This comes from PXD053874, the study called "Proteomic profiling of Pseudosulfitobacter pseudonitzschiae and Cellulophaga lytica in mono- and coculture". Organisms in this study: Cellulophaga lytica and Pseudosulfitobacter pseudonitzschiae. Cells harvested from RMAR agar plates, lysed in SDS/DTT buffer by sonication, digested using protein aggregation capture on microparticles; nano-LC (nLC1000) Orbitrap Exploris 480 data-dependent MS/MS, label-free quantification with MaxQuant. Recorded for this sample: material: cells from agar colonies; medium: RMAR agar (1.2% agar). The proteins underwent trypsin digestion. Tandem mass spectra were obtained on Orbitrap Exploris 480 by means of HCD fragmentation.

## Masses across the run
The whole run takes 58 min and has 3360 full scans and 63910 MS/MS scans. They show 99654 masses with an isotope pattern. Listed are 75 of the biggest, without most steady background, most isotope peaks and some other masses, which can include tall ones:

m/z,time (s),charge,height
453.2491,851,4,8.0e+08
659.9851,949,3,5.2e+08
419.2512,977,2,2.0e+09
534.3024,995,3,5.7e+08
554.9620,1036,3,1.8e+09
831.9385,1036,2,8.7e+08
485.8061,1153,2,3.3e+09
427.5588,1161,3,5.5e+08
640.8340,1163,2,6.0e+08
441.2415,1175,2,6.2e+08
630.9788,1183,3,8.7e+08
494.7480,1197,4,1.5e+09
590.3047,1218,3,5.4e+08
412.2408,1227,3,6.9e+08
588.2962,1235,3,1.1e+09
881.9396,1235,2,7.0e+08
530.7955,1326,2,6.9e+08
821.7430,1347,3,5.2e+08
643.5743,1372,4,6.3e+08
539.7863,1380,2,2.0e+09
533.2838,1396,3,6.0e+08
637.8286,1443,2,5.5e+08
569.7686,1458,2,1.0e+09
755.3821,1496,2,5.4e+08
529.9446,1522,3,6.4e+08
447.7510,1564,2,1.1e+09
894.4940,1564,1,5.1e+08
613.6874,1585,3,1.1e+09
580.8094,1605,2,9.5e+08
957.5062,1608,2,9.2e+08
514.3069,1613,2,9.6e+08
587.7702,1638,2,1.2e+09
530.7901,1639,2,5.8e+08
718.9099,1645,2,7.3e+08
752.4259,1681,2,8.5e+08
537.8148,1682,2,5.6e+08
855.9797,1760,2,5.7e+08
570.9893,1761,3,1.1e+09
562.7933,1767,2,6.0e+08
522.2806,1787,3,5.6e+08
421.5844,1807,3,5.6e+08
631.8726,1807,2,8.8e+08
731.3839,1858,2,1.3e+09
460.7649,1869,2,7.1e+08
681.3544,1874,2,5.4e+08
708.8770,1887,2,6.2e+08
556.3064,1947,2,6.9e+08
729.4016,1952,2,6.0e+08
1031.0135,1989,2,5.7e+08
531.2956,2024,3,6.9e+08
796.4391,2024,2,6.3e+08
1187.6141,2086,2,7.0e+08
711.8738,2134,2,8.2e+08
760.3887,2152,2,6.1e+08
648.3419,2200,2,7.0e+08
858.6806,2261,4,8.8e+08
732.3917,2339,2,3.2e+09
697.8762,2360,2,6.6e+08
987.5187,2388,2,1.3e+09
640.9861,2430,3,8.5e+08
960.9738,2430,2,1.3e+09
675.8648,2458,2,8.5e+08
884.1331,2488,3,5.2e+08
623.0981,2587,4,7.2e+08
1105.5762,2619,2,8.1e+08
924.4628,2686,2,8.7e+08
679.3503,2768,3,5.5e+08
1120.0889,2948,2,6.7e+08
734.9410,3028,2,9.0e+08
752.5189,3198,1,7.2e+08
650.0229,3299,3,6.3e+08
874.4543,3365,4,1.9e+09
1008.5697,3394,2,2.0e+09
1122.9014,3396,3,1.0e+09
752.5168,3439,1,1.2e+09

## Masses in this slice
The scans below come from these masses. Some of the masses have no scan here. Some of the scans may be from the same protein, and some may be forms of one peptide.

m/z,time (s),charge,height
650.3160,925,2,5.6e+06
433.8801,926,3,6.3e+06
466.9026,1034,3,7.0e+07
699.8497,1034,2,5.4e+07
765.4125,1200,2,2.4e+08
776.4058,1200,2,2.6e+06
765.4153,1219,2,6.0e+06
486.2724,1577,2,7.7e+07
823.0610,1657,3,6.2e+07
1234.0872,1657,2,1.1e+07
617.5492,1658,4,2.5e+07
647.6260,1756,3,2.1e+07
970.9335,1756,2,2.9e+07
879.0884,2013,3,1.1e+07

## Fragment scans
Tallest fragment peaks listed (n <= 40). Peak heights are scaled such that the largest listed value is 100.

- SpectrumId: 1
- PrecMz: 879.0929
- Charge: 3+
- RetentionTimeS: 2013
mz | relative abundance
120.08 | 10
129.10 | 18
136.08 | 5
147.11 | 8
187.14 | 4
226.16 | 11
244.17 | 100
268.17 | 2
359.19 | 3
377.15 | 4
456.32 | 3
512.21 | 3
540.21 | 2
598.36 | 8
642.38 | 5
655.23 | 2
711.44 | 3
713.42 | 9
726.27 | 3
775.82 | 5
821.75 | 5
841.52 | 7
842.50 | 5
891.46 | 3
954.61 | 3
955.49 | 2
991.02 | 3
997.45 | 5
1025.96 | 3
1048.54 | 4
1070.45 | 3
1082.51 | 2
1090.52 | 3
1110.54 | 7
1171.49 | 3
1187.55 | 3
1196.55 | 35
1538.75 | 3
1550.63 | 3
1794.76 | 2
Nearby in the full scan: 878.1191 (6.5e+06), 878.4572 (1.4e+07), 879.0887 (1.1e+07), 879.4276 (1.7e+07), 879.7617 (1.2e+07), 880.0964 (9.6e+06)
Sequences that fit:
1. GDFGYDAKSETYTDMLKAGIIDPK: confident
Fragment matches:
y1 147.11
y2 244.17
y3 359.19
y6 642.38
y7 713.42
y8 841.52
y9 954.61
y16++ 891.46
y17++ 955.49
y18++ 991.02
y19++ 1048.54
b4 377.15
b5 540.21
b6 655.23
b7 726.27
b10 1070.45
b11 1171.49
b14 1550.63
b14++ 775.82
b16 1794.76
b18++ 997.45
b19++ 1025.96
b20++ 1082.51
b22++ 1196.55
y1-H2O 129.10
y2-H2O 226.16
b22-H2O++ 1187.55
a5 512.21
immonium F 120.08
immonium Y 136.08

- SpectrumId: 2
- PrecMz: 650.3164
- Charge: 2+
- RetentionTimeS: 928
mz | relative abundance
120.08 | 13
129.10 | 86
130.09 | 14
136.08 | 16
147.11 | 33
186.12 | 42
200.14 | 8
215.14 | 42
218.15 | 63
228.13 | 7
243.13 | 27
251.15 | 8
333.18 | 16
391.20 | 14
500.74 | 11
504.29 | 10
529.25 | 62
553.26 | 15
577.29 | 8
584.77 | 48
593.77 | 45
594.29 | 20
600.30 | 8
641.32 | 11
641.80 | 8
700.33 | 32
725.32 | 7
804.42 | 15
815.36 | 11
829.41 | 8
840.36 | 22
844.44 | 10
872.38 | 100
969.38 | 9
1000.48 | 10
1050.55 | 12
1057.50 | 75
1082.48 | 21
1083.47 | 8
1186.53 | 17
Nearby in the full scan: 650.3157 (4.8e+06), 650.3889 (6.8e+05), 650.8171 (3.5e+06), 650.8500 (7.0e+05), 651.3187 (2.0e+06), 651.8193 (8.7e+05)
Sequences that fit:
1. IEGKGDFGYDAK: confident
Fragment matches:
y1 147.11
y2 218.15
y3 333.18
y5 553.26
y6 700.33
y7 815.36
y8 872.38
y9 1000.48
y9++ 500.74
y10 1057.50
y10++ 529.25
y11 1186.53
y11++ 593.77
b2 243.13
b6 600.30
b10 1082.48
y1-H2O 129.10
y1-NH3 130.09
y2-H2O 200.14
y11-H2O++ 584.77
a2 215.14
prec-NH3++ 641.80
int(GK) 186.12
immonium F 120.08
immonium Y 136.08

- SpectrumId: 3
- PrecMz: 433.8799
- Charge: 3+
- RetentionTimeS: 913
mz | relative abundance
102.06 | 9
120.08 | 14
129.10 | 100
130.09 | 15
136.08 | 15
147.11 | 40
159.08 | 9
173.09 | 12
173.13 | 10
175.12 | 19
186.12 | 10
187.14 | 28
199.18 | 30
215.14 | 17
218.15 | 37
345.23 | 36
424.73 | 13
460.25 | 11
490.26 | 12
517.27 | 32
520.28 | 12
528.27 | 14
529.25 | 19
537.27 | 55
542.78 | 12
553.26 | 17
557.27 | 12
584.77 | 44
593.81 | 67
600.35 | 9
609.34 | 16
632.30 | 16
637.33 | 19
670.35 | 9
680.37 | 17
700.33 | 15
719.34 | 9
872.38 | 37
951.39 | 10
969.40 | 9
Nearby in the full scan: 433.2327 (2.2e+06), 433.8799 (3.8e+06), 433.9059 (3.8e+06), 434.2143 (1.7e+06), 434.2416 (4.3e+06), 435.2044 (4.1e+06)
The same neutral mass as scan 2, at another charge and at about the same time. Recurring here: that scan's y1, y2, y5, y6, y8 and y10++.
Sequences that fit:
1. IEGKGDFGYDAK: confident
Fragment matches:
y1 147.11
y2 218.15
y5 553.26
y6 700.33
y8 872.38
y10++ 529.25
y1-H2O 129.10
y1-NH3 130.09
y11-H2O++ 584.77
a2 215.14
immonium E 102.06
immonium F 120.08
immonium Y 136.08

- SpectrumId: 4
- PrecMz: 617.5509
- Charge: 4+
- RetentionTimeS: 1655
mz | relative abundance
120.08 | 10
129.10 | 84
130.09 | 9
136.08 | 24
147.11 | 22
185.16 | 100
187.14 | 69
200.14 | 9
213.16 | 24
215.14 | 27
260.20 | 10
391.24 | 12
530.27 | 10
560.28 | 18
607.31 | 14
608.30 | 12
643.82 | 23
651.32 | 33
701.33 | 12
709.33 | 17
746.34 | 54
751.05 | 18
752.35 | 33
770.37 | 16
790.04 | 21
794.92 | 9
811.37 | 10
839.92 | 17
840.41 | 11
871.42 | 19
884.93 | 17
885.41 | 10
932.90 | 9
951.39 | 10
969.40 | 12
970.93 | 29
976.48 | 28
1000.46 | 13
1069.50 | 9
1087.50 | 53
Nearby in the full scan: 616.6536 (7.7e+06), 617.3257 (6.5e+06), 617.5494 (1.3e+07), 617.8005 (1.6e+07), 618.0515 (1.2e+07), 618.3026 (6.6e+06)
Sequences that fit:
1. VIEGKGDFGYDAKSETYTDMLK: confident
Fragment matches:
y1 147.11
y2 260.20
y3 391.24
y5 607.31
y6 770.37
y7 871.42
y8 1000.46
y9 1087.50
y10++ 608.30
y11++ 643.82
y12++ 701.33
y14++ 811.37
y17++ 970.93
y19+++ 709.33
y20+++ 752.35
y21+++ 790.04
b2 213.16
y1-H2O 129.10
y1-NH3 130.09
y9-H2O 1069.50
a2 185.16
int(AK) 200.14
immonium F 120.08
immonium Y 136.08

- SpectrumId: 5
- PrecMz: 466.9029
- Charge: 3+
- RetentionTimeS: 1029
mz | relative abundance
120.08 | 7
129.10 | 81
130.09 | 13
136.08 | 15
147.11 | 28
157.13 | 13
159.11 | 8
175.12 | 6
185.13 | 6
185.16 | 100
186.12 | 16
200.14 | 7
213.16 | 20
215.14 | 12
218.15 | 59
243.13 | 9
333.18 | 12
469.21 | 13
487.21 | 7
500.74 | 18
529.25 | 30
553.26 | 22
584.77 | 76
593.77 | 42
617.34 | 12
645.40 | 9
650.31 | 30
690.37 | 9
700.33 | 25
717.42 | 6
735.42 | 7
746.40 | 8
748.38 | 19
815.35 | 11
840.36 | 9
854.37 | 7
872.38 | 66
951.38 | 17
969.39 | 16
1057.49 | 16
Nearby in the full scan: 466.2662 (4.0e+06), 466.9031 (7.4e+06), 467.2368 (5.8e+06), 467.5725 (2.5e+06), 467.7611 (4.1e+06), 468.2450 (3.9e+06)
Relative to scan 2, this peptide measures about 99.07 Da heavier. Shared peaks include that scan's y5, y6, y7, y8, y9++, y10, y10++ and y11++.
Sequences that fit:
1. VIEGKGDFGYDAK: confident
Fragment matches:
y1 147.11
y2 218.15
y3 333.18
y5 553.26
y6 700.33
y7 815.35
y8 872.38
y9++ 500.74
y10 1057.49
y10++ 529.25
y11++ 593.77
y12++ 650.31
b2 213.16
y1-H2O 129.10
y1-NH3 130.09
y2-H2O 200.14
y8-H2O 854.37
y11-H2O++ 584.77
a2 185.16
int(GK) 186.12
int(IE-CO) 215.14
int(IE) 243.13
immonium F 120.08
immonium Y 136.08

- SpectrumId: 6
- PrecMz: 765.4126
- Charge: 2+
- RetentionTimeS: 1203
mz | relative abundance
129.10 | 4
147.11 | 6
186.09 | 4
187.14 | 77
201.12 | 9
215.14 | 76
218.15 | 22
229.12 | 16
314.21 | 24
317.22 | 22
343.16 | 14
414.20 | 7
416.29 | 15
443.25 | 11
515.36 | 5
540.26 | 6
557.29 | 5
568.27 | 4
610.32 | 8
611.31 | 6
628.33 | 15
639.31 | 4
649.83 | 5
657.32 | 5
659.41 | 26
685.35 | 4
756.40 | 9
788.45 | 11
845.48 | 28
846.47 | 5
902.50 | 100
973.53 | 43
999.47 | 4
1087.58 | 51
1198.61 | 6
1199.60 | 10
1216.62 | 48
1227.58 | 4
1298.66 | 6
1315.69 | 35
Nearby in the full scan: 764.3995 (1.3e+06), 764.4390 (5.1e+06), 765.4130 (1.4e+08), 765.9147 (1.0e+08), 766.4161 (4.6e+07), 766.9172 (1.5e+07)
Sequences that fit:
1. TIVENAGGEGSVVVAK: confident
Fragment matches:
y1 147.11
y2 218.15
y3 317.22
y4 416.29
y5 515.36
y7 659.41
y8 788.45
y9 845.48
y10 902.50
y11 973.53
y12 1087.58
y13 1216.62
y14 1315.69
b2 215.14
b3 314.21
b4 443.25
b5 557.29
b6 628.33
b7 685.35
y1-H2O 129.10
y2-NH3 201.12
y13-H2O 1198.61
y13-NH3 1199.60
y14-NH3 1298.66
y14-NH3++ 649.83
b5-NH3 540.26
b6-H2O 610.32
b6-NH3 611.31
a2 187.14
prec-H2O++ 756.40
int(NA) 186.09
int(VE) 229.12
int(VEN) 343.16
int(VENA) 414.20

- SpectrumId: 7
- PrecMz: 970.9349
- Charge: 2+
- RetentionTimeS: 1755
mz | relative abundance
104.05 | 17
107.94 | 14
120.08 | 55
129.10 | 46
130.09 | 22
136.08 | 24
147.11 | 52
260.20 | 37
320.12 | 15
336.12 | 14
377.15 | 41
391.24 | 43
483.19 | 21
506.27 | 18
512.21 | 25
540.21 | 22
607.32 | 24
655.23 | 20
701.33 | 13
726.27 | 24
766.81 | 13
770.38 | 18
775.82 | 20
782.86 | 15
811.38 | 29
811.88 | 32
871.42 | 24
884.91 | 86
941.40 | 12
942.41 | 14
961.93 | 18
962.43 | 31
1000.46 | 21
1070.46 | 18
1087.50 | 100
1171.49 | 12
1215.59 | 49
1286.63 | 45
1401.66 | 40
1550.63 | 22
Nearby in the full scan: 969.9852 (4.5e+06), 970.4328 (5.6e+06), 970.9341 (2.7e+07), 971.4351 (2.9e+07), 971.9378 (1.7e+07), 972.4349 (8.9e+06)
Against scan 4, the neutral mass is about 526.32 Da lighter. Shared peaks include that scan's y3, y5, y6, y7, y8, y9, y12++ and y14++.
Sequences that fit:
1. GDFGYDAKSETYTDMLK: confident
Fragment matches:
y1 147.11
y2 260.20
y3 391.24
y4 506.27
y5 607.32
y6 770.38
y7 871.42
y8 1000.46
y9 1087.50
y10 1215.59
y11 1286.63
y12 1401.66
y12++ 701.33
y13++ 782.86
y14++ 811.38
y15++ 884.91
y16++ 942.41
b3 320.12
b4 377.15
b5 540.21
b6 655.23
b7 726.27
b9 941.40
b11 1171.49
b14 1550.63
b14++ 775.82
y1-H2O 129.10
y1-NH3 130.09
b14-H2O++ 766.81
a5 512.21
prec-H2O++ 961.93
int(GYD) 336.12
int(DFGY) 483.19
immonium M 104.05
immonium F 120.08
immonium Y 136.08
y14++ iso1 811.88
prec-H2O++ iso1 962.43

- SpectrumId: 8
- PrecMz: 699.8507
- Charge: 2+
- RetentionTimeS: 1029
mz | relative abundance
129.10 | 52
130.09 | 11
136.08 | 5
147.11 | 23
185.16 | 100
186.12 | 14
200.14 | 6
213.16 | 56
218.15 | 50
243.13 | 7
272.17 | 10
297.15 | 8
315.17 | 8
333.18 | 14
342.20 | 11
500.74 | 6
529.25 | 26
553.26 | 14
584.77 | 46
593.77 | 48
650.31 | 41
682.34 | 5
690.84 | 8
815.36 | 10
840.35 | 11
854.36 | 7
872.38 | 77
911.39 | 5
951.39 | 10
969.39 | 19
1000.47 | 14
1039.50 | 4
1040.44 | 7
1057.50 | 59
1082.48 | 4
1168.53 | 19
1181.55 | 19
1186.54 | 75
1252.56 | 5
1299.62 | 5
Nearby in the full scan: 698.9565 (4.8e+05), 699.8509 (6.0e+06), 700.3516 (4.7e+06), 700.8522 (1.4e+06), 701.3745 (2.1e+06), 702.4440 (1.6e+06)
The same neutral mass as scan 5, in a different charge state and at about the same time. Recurring here: scan 5's y5, y7, y8, y9++, y10, y10++, y11++ and y12++.
Sequences that fit:
1. VIEGKGDFGYDAK: confident
Fragment matches:
y1 147.11
y2 218.15
y3 333.18
y5 553.26
y7 815.36
y8 872.38
y9 1000.47
y9++ 500.74
y10 1057.50
y10++ 529.25
y11 1186.54
y11++ 593.77
y12 1299.62
y12++ 650.31
b2 213.16
b3 342.20
b11 1181.55
y1-H2O 129.10
y1-NH3 130.09
y2-H2O 200.14
y3-H2O 315.17
y8-H2O 854.36
y11-H2O 1168.53
y11-H2O++ 584.77
b7-NH3 682.34
a2 185.16
prec-H2O++ 690.84
int(GK) 186.12
int(IE) 243.13
immonium Y 136.08

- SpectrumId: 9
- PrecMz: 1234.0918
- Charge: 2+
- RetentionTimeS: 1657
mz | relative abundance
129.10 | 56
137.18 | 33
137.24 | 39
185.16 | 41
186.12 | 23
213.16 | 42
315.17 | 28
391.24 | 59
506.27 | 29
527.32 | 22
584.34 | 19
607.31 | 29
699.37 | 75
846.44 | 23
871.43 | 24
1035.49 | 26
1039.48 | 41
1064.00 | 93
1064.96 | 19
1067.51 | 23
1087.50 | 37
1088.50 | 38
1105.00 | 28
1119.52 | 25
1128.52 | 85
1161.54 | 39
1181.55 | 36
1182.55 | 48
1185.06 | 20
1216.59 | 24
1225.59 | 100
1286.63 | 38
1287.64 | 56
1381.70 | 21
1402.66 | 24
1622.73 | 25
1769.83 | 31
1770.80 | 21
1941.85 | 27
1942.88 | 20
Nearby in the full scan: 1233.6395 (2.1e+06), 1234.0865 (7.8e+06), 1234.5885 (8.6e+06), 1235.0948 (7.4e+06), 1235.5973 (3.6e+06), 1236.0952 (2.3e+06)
The same neutral mass as scan 4, at another charge and at about the same time. The peaks in common include scan 4's b2, y3, y5, y7 and y9.
Sequences that fit:
1. VIEGKGDFGYDAKSETYTDMLK: confident
Fragment matches:
y3 391.24
y4 506.27
y5 607.31
y7 871.43
y9 1087.50
y11 1286.63
b2 213.16
b5 527.32
b6 584.34
b7 699.37
b8 846.44
b11 1181.55
y1-H2O 129.10
a2 185.16
prec-NH3++ 1225.59
int(GK) 186.12
int(EGK) 315.17
y9 iso1 1088.50
b11 iso1 1182.55
y11 iso1 1287.64

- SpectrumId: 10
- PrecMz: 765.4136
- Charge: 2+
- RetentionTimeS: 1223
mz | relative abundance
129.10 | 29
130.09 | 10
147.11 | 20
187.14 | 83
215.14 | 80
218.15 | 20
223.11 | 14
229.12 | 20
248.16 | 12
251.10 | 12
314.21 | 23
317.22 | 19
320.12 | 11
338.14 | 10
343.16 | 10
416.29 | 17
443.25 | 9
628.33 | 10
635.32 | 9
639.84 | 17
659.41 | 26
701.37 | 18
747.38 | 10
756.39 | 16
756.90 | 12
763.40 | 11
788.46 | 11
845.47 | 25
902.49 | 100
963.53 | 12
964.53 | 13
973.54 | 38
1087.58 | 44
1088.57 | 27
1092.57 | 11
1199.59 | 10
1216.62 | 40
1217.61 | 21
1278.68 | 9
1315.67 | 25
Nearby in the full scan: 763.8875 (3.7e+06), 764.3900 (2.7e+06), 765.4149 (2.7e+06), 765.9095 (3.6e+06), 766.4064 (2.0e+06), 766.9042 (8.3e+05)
The same precursor as scan 6 and at about the same time. The peaks in common include that scan's y3, y4, y7, y9, y10, y11, y12 and y13.
Sequences that fit:
1. TIVENAGGEGSVVVAK: confident
Fragment matches:
y1 147.11
y2 218.15
y3 317.22
y4 416.29
y7 659.41
y9 845.47
y10 902.49
y11 973.54
y12 1087.58
y13 1216.62
b2 215.14
b3 314.21
b4 443.25
b6 628.33
y1-H2O 129.10
y1-NH3 130.09
y13-NH3 1199.59
a2 187.14
prec-NH3++ 756.90
int(VE) 229.12
int(VEN) 343.16

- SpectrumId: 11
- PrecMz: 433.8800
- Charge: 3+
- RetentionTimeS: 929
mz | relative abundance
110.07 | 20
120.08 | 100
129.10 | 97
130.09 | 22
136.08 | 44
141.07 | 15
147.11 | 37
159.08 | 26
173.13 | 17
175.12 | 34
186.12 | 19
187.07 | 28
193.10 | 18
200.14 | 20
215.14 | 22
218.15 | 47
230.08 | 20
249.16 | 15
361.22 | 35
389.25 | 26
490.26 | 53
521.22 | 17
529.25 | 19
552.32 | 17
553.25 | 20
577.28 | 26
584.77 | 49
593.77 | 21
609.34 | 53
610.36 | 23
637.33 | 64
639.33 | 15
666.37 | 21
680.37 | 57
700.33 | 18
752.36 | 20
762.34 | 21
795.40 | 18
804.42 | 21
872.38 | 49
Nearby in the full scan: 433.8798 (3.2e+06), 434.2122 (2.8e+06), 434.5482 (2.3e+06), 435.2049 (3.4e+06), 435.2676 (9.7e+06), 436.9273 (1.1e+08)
The same neutral mass as scan 2, in a different charge state and at about the same time. Recurring here: that scan's y1, y2, y6, y8, y10++ and y11++.
Sequences that fit:
1. IEGKGDFGYDAK: confident
Fragment matches:
y1 147.11
y2 218.15
y6 700.33
y8 872.38
y10++ 529.25
y11++ 593.77
y1-H2O 129.10
y1-NH3 130.09
y2-H2O 200.14
y11-H2O++ 584.77
a2 215.14
immonium F 120.08
immonium Y 136.08

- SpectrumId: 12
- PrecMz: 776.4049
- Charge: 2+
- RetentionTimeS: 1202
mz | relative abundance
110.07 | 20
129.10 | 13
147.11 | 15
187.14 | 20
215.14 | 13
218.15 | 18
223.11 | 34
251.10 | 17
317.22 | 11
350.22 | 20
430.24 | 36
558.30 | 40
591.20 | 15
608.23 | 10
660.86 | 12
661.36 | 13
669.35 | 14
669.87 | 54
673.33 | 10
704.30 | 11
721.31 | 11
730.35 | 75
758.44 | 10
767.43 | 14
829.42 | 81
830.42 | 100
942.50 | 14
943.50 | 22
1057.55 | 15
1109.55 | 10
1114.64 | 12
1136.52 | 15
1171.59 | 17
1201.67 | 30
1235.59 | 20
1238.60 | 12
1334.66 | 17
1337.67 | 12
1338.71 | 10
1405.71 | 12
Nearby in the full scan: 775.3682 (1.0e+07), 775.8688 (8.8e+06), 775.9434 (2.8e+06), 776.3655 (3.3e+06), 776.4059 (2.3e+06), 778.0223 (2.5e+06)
Sequences that fit:
1. TIVENAGGEGSVVVAK and a sodium ion in place of a proton (+21.982 Da), position not fixed by the fragments: possible
Fragment matches:
y1 147.11
y2 218.15
y3 317.22
y12 1109.55
y13 1238.60
y14 1337.67
y14++ 669.35
b2 215.14
b12 1136.52
b13 1235.59
b14 1334.66
y1-H2O 129.10
a2 187.14

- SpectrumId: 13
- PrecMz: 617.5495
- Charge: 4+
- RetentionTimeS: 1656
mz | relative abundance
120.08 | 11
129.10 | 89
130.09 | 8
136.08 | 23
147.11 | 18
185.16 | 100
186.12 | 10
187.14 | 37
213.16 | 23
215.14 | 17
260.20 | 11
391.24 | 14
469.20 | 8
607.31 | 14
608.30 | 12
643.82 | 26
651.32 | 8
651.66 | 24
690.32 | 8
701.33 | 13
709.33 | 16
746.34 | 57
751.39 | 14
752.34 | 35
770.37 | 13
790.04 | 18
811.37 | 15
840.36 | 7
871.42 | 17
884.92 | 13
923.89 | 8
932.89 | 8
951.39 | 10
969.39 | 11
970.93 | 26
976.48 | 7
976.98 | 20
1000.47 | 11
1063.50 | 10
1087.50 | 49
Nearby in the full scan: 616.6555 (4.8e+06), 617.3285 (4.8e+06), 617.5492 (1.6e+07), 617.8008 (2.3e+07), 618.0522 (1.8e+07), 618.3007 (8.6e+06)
Same neutral mass as scan 9, at another charge and at about the same time. The peaks in common include that scan's b2, y3, y5, y7 and y9.
Sequences that fit:
1. VIEGKGDFGYDAKSETYTDMLK: confident
Fragment matches:
y1 147.11
y2 260.20
y3 391.24
y5 607.31
y6 770.37
y7 871.42
y8 1000.47
y9 1087.50
y10++ 608.30
y11++ 643.82
y12++ 701.33
y14++ 811.37
y15++ 884.92
y17++ 970.93
y18+++ 690.32
y19++ 1063.50
y19+++ 709.33
y20+++ 752.34
y21+++ 790.04
b2 213.16
y1-H2O 129.10
y1-NH3 130.09
a2 185.16
int(GK) 186.12
immonium F 120.08
immonium Y 136.08

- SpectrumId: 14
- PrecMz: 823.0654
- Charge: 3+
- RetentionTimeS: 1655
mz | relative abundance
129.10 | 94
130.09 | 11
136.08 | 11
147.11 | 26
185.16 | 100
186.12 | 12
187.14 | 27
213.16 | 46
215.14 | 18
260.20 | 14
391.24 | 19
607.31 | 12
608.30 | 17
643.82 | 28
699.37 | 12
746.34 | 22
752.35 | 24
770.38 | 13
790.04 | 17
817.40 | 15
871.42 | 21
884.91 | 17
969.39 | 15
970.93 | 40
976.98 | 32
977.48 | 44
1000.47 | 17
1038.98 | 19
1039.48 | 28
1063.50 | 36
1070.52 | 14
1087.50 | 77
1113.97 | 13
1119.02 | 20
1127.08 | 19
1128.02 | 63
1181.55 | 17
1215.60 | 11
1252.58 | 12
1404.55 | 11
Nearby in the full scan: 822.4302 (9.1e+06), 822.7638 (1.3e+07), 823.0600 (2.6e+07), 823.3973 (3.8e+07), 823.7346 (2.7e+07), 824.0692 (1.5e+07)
Same neutral mass as scan 4, in a different charge state and at about the same time. Shared peaks include that scan's y7, y8, y9, y10++, y11++, y17++, y20+++ and y21+++.
Sequences that fit:
1. VIEGKGDFGYDAKSETYTDMLK: confident
Fragment matches:
y1 147.11
y2 260.20
y3 391.24
y5 607.31
y6 770.38
y7 871.42
y8 1000.47
y9 1087.50
y10 1215.60
y10++ 608.30
y11++ 643.82
y15++ 884.91
y17++ 970.93
y19++ 1063.50
y20++ 1128.02
y20+++ 752.35
y21+++ 790.04
b2 213.16
b7 699.37
b11 1181.55
b12 1252.58
b19++ 1038.98
y1-H2O 129.10
y1-NH3 130.09
y20-H2O++ 1119.02
a2 185.16
int(GK) 186.12
immonium Y 136.08
b19++ iso1 1039.48

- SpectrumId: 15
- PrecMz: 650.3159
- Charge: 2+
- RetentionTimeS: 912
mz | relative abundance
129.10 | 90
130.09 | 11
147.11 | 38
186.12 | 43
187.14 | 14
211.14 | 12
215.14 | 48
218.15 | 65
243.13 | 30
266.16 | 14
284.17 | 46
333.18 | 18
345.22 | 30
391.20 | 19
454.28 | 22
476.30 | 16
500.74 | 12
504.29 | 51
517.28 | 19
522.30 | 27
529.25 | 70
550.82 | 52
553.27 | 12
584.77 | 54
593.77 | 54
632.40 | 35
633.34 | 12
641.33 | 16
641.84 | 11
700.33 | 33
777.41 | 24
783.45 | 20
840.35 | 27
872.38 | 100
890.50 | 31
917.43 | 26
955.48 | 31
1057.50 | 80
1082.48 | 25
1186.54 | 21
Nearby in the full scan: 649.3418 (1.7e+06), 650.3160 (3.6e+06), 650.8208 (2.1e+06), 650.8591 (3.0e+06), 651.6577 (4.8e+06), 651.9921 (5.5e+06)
Same neutral mass as scan 3, in a different charge state and at about the same time. The peaks in common include scan 3's y1, y2, y5, y6, y8 and y10++.
Sequences that fit:
1. IEGKGDFGYDAK: confident
Fragment matches:
y1 147.11
y2 218.15
y3 333.18
y5 553.27
y6 700.33
y8 872.38
y9++ 500.74
y10 1057.50
y10++ 529.25
y11 1186.54
y11++ 593.77
b2 243.13
b10 1082.48
y1-H2O 129.10
y1-NH3 130.09
y11-H2O++ 584.77
a2 215.14
int(GK) 186.12

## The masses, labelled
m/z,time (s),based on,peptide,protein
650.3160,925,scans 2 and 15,IEGKGDFGYDAK,groEL
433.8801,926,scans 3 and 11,IEGKGDFGYDAK,groEL
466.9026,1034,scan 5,VIEGKGDFGYDAK,groEL
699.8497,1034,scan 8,VIEGKGDFGYDAK,groEL
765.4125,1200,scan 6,TIVENAGGEGSVVVAK,groEL
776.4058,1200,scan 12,TIVENAGGEGSVVVAK + a sodium ion in place of a proton (+21.982 Da) (site open) (only a guess),"groEL, if the peptide is right"
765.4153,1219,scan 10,TIVENAGGEGSVVVAK,groEL
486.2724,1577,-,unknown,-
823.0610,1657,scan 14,VIEGKGDFGYDAKSETYTDMLK,groEL
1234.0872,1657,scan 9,VIEGKGDFGYDAKSETYTDMLK,groEL
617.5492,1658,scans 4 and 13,VIEGKGDFGYDAKSETYTDMLK,groEL
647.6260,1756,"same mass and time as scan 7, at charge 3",GDFGYDAKSETYTDMLK,groEL
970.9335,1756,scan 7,GDFGYDAKSETYTDMLK,groEL
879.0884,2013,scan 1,GDFGYDAKSETYTDMLKAGIIDPK,groEL

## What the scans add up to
- Scans 1, 2, 3, 4, 5, 6, 7, 8, 9, 10, 11, 13, 14 and 15: 6 peptides of Chaperonin GroEL (groEL, F0RCC5). These scans cover residues 453-497 of its 544 residues. Scan 12 may belong here too.